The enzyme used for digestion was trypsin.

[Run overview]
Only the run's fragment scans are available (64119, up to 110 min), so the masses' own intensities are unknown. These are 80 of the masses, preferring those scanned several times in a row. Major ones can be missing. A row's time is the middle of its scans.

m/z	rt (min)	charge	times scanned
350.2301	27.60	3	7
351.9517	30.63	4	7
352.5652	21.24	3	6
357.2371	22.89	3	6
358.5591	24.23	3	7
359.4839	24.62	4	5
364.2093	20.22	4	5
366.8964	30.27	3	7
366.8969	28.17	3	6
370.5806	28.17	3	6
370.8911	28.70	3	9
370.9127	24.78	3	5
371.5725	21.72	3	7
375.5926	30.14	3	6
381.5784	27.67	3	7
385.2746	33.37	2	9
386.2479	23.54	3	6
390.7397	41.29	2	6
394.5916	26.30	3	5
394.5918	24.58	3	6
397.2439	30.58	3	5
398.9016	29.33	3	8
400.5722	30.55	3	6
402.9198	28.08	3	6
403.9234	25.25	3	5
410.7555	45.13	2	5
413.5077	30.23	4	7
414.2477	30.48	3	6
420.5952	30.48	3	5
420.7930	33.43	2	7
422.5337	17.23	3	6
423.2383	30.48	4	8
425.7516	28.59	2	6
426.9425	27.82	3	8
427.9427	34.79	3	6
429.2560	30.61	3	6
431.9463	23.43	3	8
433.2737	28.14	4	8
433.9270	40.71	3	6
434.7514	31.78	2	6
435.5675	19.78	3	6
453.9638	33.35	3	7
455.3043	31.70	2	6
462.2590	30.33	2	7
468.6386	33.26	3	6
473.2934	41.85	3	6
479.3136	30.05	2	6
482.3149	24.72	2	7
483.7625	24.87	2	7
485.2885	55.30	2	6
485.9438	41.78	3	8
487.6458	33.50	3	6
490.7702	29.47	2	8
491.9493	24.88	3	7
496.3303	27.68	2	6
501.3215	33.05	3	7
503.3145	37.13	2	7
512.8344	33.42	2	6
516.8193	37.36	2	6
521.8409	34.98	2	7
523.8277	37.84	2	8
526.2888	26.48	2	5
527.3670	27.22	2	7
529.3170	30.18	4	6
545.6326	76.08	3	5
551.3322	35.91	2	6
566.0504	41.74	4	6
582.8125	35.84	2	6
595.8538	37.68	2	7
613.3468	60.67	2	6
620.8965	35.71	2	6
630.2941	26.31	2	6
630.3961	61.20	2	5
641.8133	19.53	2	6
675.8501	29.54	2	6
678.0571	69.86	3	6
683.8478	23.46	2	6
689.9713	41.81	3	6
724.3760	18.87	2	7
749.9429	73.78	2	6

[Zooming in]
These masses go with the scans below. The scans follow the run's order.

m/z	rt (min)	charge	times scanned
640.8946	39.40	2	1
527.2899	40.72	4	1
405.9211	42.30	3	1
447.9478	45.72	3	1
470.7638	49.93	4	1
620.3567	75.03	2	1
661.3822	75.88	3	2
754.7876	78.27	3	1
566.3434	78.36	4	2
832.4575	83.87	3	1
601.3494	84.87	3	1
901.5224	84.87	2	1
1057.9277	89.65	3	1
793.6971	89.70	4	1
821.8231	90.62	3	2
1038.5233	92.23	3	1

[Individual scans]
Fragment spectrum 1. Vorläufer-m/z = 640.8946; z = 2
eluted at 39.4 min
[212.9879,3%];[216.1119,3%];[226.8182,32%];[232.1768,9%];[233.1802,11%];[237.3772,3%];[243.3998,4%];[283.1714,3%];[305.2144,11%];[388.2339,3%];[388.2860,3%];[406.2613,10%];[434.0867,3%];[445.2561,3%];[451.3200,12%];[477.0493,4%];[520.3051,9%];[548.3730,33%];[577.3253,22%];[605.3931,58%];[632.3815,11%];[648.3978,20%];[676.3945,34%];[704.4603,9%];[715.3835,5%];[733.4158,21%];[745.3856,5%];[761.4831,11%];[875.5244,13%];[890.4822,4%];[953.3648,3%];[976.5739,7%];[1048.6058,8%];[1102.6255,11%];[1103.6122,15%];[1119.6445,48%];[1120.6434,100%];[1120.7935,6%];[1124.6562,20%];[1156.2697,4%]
Call: (tmtpro)-TNGVGPK(tmtpro), probability 99%
Annotation:
451.3200 → y1
548.3730 → y2
605.3931 → y3
704.4603 → y4
761.4831 → y5
875.5244 → y6
406.2613 → b1
520.3051 → b2
577.3253 → b3
676.3945 → b4
733.4158 → b5
648.3978 → a4
632.3815 → prec-17^2
305.2144 → cleaved tag

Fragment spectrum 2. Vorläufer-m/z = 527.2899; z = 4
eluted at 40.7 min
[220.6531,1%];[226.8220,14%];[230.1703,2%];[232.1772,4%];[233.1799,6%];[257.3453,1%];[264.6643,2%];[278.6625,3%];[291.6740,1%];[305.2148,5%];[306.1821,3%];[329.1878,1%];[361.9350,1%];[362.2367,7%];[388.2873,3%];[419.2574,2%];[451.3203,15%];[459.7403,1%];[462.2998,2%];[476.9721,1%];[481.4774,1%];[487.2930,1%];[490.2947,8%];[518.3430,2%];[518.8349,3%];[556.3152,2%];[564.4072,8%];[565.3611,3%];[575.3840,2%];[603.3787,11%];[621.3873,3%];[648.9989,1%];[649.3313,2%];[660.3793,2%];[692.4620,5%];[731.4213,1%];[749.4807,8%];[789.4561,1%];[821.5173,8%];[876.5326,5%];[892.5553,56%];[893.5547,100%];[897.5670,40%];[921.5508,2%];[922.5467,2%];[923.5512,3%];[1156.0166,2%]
Call: (tmtpro)-GGHTFNTNLASHNK(tmtpro), probability 90%
Annotation:
451.3203 → y1
565.3611 → y2
789.4561 → y4
487.2930 → y6^2
362.2367 → b1
419.2574 → b2
556.3152 → b3
278.6625 → b3^2
329.1878 → b4^2
459.7403 → b6^2
305.2148 → cleaved tag

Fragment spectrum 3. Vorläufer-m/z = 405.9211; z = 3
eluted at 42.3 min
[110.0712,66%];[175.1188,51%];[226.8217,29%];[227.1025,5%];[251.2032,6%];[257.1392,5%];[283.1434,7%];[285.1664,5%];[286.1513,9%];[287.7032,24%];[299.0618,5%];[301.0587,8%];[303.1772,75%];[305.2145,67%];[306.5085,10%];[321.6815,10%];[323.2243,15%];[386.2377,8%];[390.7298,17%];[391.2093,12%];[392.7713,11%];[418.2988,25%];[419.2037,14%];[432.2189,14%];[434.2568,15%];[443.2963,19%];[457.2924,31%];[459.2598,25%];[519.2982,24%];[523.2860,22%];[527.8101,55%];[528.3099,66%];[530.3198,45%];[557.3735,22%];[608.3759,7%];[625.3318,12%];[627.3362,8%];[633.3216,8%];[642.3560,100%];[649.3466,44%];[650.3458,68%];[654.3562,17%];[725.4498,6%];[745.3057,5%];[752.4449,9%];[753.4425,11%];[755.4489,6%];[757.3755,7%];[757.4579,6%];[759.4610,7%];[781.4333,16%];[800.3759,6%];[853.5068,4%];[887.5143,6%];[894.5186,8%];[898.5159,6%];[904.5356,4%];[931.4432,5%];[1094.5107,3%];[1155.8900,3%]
Call: (tmtpro)-LRPLEQR, probability 95%
Annotation:
175.1188 → y1
303.1772 → y2
432.2189 → y3
642.3560 → y5
321.6815 → y5^2
418.2988 → b1
287.7032 → b2^2
392.7713 → b4^2
457.2924 → b5^2
285.1664 → y2-18
286.1513 → y2-17
625.3318 → y5-17
781.4333 → y6-17
390.7298 → y6-18^2
557.3735 → b2-17
608.3759 → prec^2
305.2145 → cleaved tag

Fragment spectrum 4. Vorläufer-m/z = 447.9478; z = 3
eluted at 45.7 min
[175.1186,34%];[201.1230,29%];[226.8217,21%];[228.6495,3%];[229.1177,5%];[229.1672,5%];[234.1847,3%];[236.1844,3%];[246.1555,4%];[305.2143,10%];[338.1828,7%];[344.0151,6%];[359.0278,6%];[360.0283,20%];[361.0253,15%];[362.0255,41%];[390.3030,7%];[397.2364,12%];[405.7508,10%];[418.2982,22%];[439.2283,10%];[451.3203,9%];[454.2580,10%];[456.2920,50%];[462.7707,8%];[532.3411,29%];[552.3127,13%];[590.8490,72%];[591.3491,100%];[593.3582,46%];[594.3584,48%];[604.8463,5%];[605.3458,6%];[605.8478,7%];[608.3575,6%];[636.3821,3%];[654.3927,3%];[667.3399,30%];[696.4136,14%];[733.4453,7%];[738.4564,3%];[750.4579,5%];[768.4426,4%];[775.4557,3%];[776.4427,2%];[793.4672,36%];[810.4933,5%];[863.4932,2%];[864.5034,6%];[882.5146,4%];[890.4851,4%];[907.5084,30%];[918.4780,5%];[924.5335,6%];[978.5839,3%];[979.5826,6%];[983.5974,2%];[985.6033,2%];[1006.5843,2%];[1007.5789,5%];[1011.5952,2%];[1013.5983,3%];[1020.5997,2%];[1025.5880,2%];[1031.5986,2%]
Call: (tmtpro)-INPTRPLAR, probability 99%
Annotation:
175.1186 → y1
246.1555 → y2
456.2920 → y4
228.6495 → y4^2
810.4933 → y7
405.7508 → y7^2
924.5335 → y8
462.7707 → y8^2
418.2982 → b1
532.3411 → b2
983.5974 → b6
696.4136 → y6-17
793.4672 → y7-17
397.2364 → y7-17^2
907.5084 → y8-17
454.2580 → y8-17^2
390.3030 → a1
636.3821 → internal PTRPLA
305.2143 → cleaved tag

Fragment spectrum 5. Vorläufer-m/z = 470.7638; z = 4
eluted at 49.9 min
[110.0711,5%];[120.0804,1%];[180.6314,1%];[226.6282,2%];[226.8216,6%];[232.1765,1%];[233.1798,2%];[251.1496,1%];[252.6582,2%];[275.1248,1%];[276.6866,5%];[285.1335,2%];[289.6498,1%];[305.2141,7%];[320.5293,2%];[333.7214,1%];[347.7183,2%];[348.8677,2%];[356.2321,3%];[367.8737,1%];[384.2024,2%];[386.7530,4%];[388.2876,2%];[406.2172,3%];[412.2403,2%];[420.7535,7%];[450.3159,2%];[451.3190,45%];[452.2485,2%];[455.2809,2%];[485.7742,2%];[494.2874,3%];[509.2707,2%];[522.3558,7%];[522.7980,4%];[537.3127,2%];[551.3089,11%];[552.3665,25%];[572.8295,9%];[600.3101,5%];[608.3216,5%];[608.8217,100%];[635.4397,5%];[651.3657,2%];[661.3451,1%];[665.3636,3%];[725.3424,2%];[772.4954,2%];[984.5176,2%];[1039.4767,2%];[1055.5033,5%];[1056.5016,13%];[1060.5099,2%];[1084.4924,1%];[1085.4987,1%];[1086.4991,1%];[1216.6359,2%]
Call: (tmtpro)-M(ox)GSEVFHHLAK(tmtpro), probability 99%
Annotation:
451.3190 → y1
522.3558 → y2
635.4397 → y3
772.4954 → y4
386.7530 → y4^2
455.2809 → y5^2
452.2485 → b1
509.2707 → b2
725.3424 → b4
661.3451 → b4-64
384.2024 → internal VFH
110.0711 → immonium H
120.0804 → immonium F
305.2141 → cleaved tag

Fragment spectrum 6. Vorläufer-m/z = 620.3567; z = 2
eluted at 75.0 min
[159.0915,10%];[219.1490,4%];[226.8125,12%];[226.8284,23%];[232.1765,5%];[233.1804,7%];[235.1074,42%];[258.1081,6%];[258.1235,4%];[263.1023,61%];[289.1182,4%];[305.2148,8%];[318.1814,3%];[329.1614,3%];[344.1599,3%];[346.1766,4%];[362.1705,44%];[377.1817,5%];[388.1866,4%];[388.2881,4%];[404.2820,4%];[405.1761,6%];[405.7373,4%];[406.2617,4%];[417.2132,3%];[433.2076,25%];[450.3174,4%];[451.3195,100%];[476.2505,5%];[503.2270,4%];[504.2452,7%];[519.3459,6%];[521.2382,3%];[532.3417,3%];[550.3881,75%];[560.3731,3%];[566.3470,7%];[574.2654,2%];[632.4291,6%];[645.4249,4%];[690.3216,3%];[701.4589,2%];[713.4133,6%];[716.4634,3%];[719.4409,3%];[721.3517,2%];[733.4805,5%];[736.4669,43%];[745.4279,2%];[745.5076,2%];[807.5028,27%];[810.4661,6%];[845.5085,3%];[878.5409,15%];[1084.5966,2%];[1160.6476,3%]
Call: DFVAAWVK(tmtpro), probability 99%
Annotation:
451.3195 → y1
550.3881 → y2
736.4669 → y3
807.5028 → y4
878.5409 → y5
263.1023 → b2
362.1705 → b3
433.2076 → b4
504.2452 → b5
690.3216 → b6
719.4409 → y3-17
344.1599 → b3-18
235.1074 → a2
476.2505 → a5
258.1235 → internal AW
318.1814 → internal FVA
329.1614 → internal AAW
159.0915 → immonium W
305.2148 → cleaved tag

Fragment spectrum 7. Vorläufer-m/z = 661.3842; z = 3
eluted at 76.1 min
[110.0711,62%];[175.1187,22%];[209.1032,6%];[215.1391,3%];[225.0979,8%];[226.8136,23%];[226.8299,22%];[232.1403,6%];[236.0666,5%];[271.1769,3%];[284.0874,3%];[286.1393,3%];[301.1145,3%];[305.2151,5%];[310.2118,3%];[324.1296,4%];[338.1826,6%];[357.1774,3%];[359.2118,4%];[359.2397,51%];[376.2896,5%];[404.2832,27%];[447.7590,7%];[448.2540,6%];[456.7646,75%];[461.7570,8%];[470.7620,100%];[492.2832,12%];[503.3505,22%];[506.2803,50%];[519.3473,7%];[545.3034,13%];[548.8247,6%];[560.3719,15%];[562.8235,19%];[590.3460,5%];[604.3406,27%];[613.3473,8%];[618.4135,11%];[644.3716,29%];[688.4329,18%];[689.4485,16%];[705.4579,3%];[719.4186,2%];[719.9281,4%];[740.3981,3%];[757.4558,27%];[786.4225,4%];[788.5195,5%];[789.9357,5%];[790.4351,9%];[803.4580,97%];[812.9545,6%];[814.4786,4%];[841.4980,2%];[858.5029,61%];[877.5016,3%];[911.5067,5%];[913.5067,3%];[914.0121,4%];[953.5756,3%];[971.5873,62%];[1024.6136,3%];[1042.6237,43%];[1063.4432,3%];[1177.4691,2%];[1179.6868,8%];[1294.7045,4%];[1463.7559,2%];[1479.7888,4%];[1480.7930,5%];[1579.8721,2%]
Call: (tmtpro)-VVGQDHALTIVADAIR, probability 99%
Annotation:
175.1187 → y1
359.2397 → y3
545.3034 → y5
644.3716 → y6
757.4558 → y7
858.5029 → y8
971.5873 → y9
1042.6237 → y10
1179.6868 → y11
590.3460 → y11^2
1294.7045 → y12
1479.7888 → y14
740.3981 → y14^2
789.9357 → y15^2
404.2832 → b1
503.3505 → b2
560.3719 → b3
688.4329 → b4
803.4580 → b5
470.7620 → b6^2
506.2803 → b7^2
562.8235 → b8^2
613.3473 → b9^2
719.4186 → b11^2
271.1769 → y2-17
953.5756 → y9-18
1024.6136 → y10-18
461.7570 → b6-18^2
604.3406 → b9-18^2
376.2896 → a1
209.1032 → internal HA
215.1391 → internal LT
286.1393 → internal VAD
301.1145 → internal GQD
324.1296 → internal DHA
357.1774 → internal VADA
110.0711 → immonium H
305.2151 → cleaved tag
790.4351 → y15^2 M+1
1480.7930 → y14 M+1

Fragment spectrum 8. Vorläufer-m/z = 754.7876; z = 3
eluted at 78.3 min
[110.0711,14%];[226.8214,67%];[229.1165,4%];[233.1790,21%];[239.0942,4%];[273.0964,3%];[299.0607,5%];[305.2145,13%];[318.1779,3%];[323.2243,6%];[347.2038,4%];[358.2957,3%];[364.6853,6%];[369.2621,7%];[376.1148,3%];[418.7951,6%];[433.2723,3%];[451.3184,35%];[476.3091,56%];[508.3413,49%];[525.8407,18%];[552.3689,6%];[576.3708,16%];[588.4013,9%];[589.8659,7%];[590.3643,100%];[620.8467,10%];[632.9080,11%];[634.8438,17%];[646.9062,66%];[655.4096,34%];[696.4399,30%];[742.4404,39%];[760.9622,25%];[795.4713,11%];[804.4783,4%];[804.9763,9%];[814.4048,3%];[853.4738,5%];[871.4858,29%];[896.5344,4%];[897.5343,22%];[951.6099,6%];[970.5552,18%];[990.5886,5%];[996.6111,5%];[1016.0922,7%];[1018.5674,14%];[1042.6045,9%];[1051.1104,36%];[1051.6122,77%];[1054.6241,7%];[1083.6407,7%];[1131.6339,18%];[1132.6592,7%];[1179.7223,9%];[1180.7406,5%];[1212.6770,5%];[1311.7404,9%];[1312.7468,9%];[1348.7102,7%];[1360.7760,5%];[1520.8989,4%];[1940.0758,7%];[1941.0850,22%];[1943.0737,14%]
Call: (tmtpro)-K(tmtpro)VDVEIVESFGK(tmtpro), probability 99%
Annotation:
451.3184 → y1
508.3413 → y2
655.4096 → y3
742.4404 → y4
871.4858 → y5
970.5552 → y6
1083.6407 → y7
1212.6770 → y8
1311.7404 → y9
369.2621 → b1^2
418.7951 → b2^2
951.6099 → b3
476.3091 → b3^2
525.8407 → b4^2
1179.7223 → b5
590.3643 → b5^2
646.9062 → b6^2
696.4399 → b7^2
760.9622 → b8^2
804.4783 → b9^2
853.4738 → y5-18
795.4713 → b9-18^2
229.1165 → internal VE
305.2145 → cleaved tag
1312.7468 → y9 M+1

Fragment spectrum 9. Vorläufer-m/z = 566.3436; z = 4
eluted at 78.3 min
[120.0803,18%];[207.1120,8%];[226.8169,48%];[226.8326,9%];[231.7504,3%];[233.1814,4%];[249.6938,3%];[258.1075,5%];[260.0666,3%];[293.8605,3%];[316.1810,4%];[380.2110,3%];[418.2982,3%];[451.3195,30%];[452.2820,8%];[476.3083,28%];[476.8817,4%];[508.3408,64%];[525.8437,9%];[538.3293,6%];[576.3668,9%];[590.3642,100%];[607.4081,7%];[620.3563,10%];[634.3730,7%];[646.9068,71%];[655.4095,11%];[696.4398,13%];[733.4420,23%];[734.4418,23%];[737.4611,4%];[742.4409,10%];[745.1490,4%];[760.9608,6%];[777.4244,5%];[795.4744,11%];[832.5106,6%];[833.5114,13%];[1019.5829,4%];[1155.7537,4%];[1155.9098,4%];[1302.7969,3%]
Same neutral mass as scan 8, in a different charge state and at about the same time. The peaks in common include that scan's b5^2, b6^2, b7^2, b8^2, y1, y2, y3 and y4.
Call: (tmtpro)-K(tmtpro)VDVEIVESFGK(tmtpro), probability 99%
Annotation:
451.3195 → y1
508.3408 → y2
655.4095 → y3
742.4409 → y4
476.3083 → b3^2
525.8437 → b4^2
590.3642 → b5^2
646.9068 → b6^2
696.4398 → b7^2
760.9608 → b8^2
795.4744 → b9-18^2
120.0803 → immonium F
Further peaks fit a co-eluting peptide: (tmtpro)-LDSIVQEVGK(tmtpro) [z=3] - y3 607.4081, b3 620.3563, b4 733.4420, b5 832.5106

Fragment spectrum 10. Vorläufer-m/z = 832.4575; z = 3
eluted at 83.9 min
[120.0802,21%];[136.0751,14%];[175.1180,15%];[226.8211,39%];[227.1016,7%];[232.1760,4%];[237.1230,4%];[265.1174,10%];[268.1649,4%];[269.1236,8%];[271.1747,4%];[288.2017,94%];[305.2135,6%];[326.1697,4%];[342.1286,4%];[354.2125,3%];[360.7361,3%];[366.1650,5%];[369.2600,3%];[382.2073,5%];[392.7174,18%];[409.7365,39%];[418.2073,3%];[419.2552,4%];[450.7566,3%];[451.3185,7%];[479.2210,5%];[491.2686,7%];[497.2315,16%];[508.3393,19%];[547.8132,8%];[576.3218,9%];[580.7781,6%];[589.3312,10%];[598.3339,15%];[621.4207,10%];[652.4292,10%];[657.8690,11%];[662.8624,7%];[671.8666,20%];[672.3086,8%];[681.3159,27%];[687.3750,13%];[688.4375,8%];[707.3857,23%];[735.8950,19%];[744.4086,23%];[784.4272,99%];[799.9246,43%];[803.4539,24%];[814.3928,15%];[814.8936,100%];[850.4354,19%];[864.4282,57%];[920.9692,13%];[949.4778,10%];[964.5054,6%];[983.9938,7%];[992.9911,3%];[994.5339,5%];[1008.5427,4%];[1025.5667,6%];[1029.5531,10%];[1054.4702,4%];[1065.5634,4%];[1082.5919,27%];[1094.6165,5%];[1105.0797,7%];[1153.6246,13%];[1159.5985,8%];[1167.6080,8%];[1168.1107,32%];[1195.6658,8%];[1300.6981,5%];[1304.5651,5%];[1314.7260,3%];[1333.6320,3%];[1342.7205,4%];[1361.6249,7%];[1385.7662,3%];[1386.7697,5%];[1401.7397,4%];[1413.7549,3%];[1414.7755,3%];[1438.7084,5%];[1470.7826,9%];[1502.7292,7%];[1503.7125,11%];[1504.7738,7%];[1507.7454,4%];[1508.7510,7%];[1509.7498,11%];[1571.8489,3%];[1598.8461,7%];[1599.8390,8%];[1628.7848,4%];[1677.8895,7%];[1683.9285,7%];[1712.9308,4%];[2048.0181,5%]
Call: (tmtpro)-IREDYLTFAGQLPGNLDIR, probability 99%
Annotation:
175.1180 → y1
288.2017 → y2
687.3750 → y6
784.4272 → y7
392.7174 → y7^2
1025.5667 → y9
1082.5919 → y10
1153.6246 → y11
1300.6981 → y12
1401.7397 → y13
1677.8895 → y15
409.7365 → b4^2
491.2686 → b5^2
1094.6165 → b6
547.8132 → b6^2
1195.6658 → b7
598.3339 → b7^2
1342.7205 → b8
671.8666 → b8^2
1413.7549 → b9
707.3857 → b9^2
1470.7826 → b10
735.8950 → b10^2
1598.8461 → b11
799.9246 → b11^2
271.1747 → y2-17
1008.5427 → y9-17
1065.5634 → y10-17
964.5054 → b5-17
589.3312 → b7-18^2
662.8624 → b8-18^2
1314.7260 → a8
1385.7662 → a9
268.1649 → internal LPG
269.1236 → internal PGN
382.2073 → internal LPGN
497.2315 → internal PGNLD
120.0802 → immonium F
136.0751 → immonium Y
305.2135 → cleaved tag
1599.8390 → b11 M+1

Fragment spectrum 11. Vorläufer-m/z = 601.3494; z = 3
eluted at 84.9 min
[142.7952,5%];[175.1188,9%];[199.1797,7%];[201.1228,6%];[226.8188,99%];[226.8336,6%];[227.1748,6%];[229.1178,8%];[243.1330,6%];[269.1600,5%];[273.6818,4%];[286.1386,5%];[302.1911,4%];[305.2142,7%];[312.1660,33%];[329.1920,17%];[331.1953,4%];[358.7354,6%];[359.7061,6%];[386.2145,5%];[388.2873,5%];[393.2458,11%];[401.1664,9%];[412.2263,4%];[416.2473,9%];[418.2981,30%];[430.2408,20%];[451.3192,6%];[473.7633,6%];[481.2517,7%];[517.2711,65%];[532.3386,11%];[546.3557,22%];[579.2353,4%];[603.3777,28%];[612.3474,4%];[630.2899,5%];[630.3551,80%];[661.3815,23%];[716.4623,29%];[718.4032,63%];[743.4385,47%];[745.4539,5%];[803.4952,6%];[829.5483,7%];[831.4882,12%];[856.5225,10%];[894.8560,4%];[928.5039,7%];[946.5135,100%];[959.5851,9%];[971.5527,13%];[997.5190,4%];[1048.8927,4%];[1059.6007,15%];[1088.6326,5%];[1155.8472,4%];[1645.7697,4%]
Call: (tmtpro)-LQDGIDILISTPGR, probability 99%
Annotation:
175.1188 → y1
329.1920 → y3
430.2408 → y4
517.2711 → y5
630.3551 → y6
743.4385 → y7
856.5225 → y8
971.5527 → y9
418.2981 → b1
546.3557 → b2
661.3815 → b3
718.4032 → b4
831.4882 → b5
946.5135 → b6
1059.6007 → b7
312.1660 → y3-17
412.2263 → y4-18
612.3474 → y6-18
928.5039 → b6-18
803.4952 → a5
199.1797 → internal IL-28
201.1228 → internal IS
227.1748 → internal IL
229.1178 → internal ID
286.1386 → internal DGI
401.1664 → internal DGID
305.2142 → cleaved tag

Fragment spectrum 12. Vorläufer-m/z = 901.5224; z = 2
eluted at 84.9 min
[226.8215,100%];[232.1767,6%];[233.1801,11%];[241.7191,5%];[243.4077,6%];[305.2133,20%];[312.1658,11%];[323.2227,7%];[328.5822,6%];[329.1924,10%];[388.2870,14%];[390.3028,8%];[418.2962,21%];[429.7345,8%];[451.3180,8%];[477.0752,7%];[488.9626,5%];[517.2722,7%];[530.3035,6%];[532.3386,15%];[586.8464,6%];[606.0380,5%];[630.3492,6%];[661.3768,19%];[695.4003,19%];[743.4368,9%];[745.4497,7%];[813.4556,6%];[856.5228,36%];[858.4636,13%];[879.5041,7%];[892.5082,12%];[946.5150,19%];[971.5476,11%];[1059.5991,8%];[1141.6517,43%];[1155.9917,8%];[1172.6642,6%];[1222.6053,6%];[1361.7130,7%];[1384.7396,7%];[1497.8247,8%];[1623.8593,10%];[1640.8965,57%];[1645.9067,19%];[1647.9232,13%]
The same neutral mass as scan 11, at another charge and at about the same time. The peaks in common include scan 11's b6, b7, y3, y5, y6, y7, y8 and y9.
Call: (tmtpro)-LQDGIDILISTPGR, probability 99%
Annotation:
329.1924 → y3
517.2722 → y5
630.3492 → y6
743.4368 → y7
856.5228 → y8
971.5476 → y9
1141.6517 → y11
1384.7396 → y13
418.2962 → b1
661.3768 → b3
946.5150 → b6
1059.5991 → b7
1172.6642 → b8
312.1658 → y3-17
390.3028 → a1
892.5082 → prec-18^2
305.2133 → cleaved tag

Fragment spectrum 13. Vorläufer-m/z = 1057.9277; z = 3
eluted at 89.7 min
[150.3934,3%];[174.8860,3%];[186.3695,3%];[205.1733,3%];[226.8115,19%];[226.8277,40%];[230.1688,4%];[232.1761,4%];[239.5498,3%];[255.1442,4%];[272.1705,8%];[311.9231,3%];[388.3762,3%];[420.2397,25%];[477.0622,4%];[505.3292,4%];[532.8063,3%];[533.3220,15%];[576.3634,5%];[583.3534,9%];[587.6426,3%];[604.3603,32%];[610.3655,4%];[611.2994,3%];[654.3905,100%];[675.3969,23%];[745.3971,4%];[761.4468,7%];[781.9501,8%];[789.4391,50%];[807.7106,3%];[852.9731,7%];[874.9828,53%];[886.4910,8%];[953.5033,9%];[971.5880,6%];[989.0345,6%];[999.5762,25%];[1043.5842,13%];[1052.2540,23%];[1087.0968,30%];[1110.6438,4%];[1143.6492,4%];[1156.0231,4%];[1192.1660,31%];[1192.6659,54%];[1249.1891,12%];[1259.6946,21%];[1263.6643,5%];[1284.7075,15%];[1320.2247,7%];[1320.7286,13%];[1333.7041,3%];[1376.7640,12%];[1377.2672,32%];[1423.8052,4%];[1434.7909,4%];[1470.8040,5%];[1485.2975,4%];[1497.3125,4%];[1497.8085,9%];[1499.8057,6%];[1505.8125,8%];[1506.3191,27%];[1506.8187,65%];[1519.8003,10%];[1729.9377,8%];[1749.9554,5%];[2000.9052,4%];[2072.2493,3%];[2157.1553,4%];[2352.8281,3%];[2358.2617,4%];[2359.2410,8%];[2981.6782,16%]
Call: (tmtpro)-DLAANPIPVLDGELVGALRPSDAPLTPR, probability 99%
Annotation:
272.1705 → y2
583.3534 → y5
654.3905 → y6
953.5033 → y9
781.9501 → y15^2
874.9828 → y17^2
989.0345 → y19^2
1087.0968 → y21^2
1143.6492 → y22^2
1192.1660 → y23^2
1249.1891 → y24^2
1284.7075 → y25^2
1320.2247 → y26^2
1376.7640 → y27^2
420.2397 → b1
533.3220 → b2
604.3603 → b3
675.3969 → b4
789.4391 → b5
886.4910 → b6
999.5762 → b7
1423.8052 → b11
1259.6946 → b22^2
255.1442 → y2-17
505.3292 → a2
576.3634 → a3
761.4468 → a5
1052.2540 → prec-17^3
611.2994 → internal PVLDGE
1192.6659 → y23^2 M+1
1320.7286 → y26^2 M+1
1377.2672 → y27^2 M+1

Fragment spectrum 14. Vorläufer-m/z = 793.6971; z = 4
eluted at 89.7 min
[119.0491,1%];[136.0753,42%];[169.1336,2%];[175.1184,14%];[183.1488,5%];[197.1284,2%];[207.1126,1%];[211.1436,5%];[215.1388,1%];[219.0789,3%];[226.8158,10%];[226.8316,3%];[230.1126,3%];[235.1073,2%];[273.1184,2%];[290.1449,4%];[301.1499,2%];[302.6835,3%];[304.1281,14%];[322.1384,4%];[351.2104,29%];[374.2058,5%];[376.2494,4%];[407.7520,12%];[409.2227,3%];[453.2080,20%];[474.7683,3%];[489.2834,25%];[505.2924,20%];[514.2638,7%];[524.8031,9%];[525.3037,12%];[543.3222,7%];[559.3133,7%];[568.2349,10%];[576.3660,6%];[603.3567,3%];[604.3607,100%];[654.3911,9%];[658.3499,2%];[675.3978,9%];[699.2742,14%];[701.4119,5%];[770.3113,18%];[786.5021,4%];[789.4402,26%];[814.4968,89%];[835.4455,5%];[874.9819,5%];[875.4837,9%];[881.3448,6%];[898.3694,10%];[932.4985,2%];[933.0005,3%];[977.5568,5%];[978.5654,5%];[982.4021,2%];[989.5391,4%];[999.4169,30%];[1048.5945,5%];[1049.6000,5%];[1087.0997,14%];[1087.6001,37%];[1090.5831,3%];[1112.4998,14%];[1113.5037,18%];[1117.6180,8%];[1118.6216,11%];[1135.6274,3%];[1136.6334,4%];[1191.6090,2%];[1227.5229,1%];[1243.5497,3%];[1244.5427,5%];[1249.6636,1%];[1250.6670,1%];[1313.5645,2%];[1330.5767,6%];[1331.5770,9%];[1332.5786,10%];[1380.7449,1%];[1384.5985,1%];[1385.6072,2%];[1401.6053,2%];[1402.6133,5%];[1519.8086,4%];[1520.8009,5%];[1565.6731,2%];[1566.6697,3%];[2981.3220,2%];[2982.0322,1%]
The same neutral mass as scan 13, at another charge and at about the same time. Recurring here: scan 13's b3, b4, b5, y6, y17^2 and y21^2.
Call: (tmtpro)-DLAANPIPVLDGELVGALRPSDAPLTPR, probability 90%
Annotation:
175.1184 → y1
654.3911 → y6
874.9819 → y17^2
932.4985 → y18^2
1087.0997 → y21^2
604.3607 → b3
675.3978 → b4
789.4402 → b5
576.3660 → a3
875.4837 → y17^2 M+1
933.0005 → y18^2 M+1
Further peaks fit a co-eluting peptide: (tmtpro)-AEVPLYASMLTQAMDYDR [z=3] - y2 290.1449, y3 453.2080, b2 505.2924, y4 568.2349, y5 699.2742, b4 701.4119, y6 770.3113, b5 814.4968, y7 898.3694, b6 977.5568, y8 999.4169, b7 1048.5945, y9 1112.4998, b8 1135.6274, y11 1330.5767, y12 1401.6053

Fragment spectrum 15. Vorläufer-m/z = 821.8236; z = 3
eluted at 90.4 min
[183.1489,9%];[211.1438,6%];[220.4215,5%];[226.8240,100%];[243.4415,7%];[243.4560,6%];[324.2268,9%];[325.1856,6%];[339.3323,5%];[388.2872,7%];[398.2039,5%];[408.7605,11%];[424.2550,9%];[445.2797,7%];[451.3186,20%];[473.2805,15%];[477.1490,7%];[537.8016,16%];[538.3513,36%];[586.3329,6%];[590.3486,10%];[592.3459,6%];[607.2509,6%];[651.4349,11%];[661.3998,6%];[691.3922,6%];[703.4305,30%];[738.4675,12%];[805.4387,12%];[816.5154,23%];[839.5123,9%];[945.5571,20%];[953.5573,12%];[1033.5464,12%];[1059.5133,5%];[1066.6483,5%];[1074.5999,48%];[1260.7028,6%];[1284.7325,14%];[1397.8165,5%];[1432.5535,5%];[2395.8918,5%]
Call: (tmtpro)-VGQ(deam)ILEEPLLINTSLSK(tmtpro), probability 95%
Annotation:
451.3186 → y1
538.3513 → y2
651.4349 → y3
738.4675 → y4
839.5123 → y5
953.5573 → y6
1066.6483 → y7
590.3486 → b3
703.4305 → b4
816.5154 → b5
945.5571 → b6
1074.5999 → b7
1284.7325 → b9
1397.8165 → b10
183.1489 → internal PL-28
211.1438 → internal PL
324.2268 → internal PLL

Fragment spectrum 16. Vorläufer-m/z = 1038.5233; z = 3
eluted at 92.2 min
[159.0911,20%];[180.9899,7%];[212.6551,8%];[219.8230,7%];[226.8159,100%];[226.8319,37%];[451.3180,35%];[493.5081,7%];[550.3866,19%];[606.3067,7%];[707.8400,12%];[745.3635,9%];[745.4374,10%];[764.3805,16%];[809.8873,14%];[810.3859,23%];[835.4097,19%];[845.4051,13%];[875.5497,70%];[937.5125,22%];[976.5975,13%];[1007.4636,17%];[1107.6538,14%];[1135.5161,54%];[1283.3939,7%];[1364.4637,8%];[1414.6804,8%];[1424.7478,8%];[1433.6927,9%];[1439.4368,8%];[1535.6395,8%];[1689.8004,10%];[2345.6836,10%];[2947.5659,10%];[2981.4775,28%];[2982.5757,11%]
Call: (tmtpro)-EGDGTAGDQPSLWAWMMTPEVVK(tmtpro), probability 99%
Annotation:
451.3180 → y1
550.3866 → y2
875.5497 → y5
976.5975 → y6
1424.7478 → y9
606.3067 → b3
764.3805 → b5
835.4097 → b6
1007.4636 → b8
1135.5161 → b9
1689.8004 → b14
1414.6804 → b12-18
159.0911 → immonium W

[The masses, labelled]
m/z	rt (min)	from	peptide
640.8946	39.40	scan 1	(tmtpro)-TNGVGPK(tmtpro)
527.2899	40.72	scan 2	(tmtpro)-GGHTFNTNLASHNK(tmtpro)
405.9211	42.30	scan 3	(tmtpro)-LRPLEQR
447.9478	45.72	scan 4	(tmtpro)-INPTRPLAR
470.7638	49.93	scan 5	(tmtpro)-M(ox)GSEVFHHLAK(tmtpro)
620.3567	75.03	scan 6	DFVAAWVK(tmtpro)
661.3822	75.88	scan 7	(tmtpro)-VVGQDHALTIVADAIR
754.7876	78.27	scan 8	(tmtpro)-K(tmtpro)VDVEIVESFGK(tmtpro)
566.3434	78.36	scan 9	(tmtpro)-K(tmtpro)VDVEIVESFGK(tmtpro)
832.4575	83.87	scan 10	(tmtpro)-IREDYLTFAGQLPGNLDIR
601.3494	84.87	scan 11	(tmtpro)-LQDGIDILISTPGR
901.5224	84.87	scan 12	(tmtpro)-LQDGIDILISTPGR
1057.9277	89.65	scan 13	(tmtpro)-DLAANPIPVLDGELVGALRPSDAPLTPR
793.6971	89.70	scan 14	(tmtpro)-DLAANPIPVLDGELVGALRPSDAPLTPR
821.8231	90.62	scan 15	(tmtpro)-VGQ(deam)ILEEPLLINTSLSK(tmtpro)
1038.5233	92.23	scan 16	(tmtpro)-EGDGTAGDQPSLWAWMMTPEVVK(tmtpro)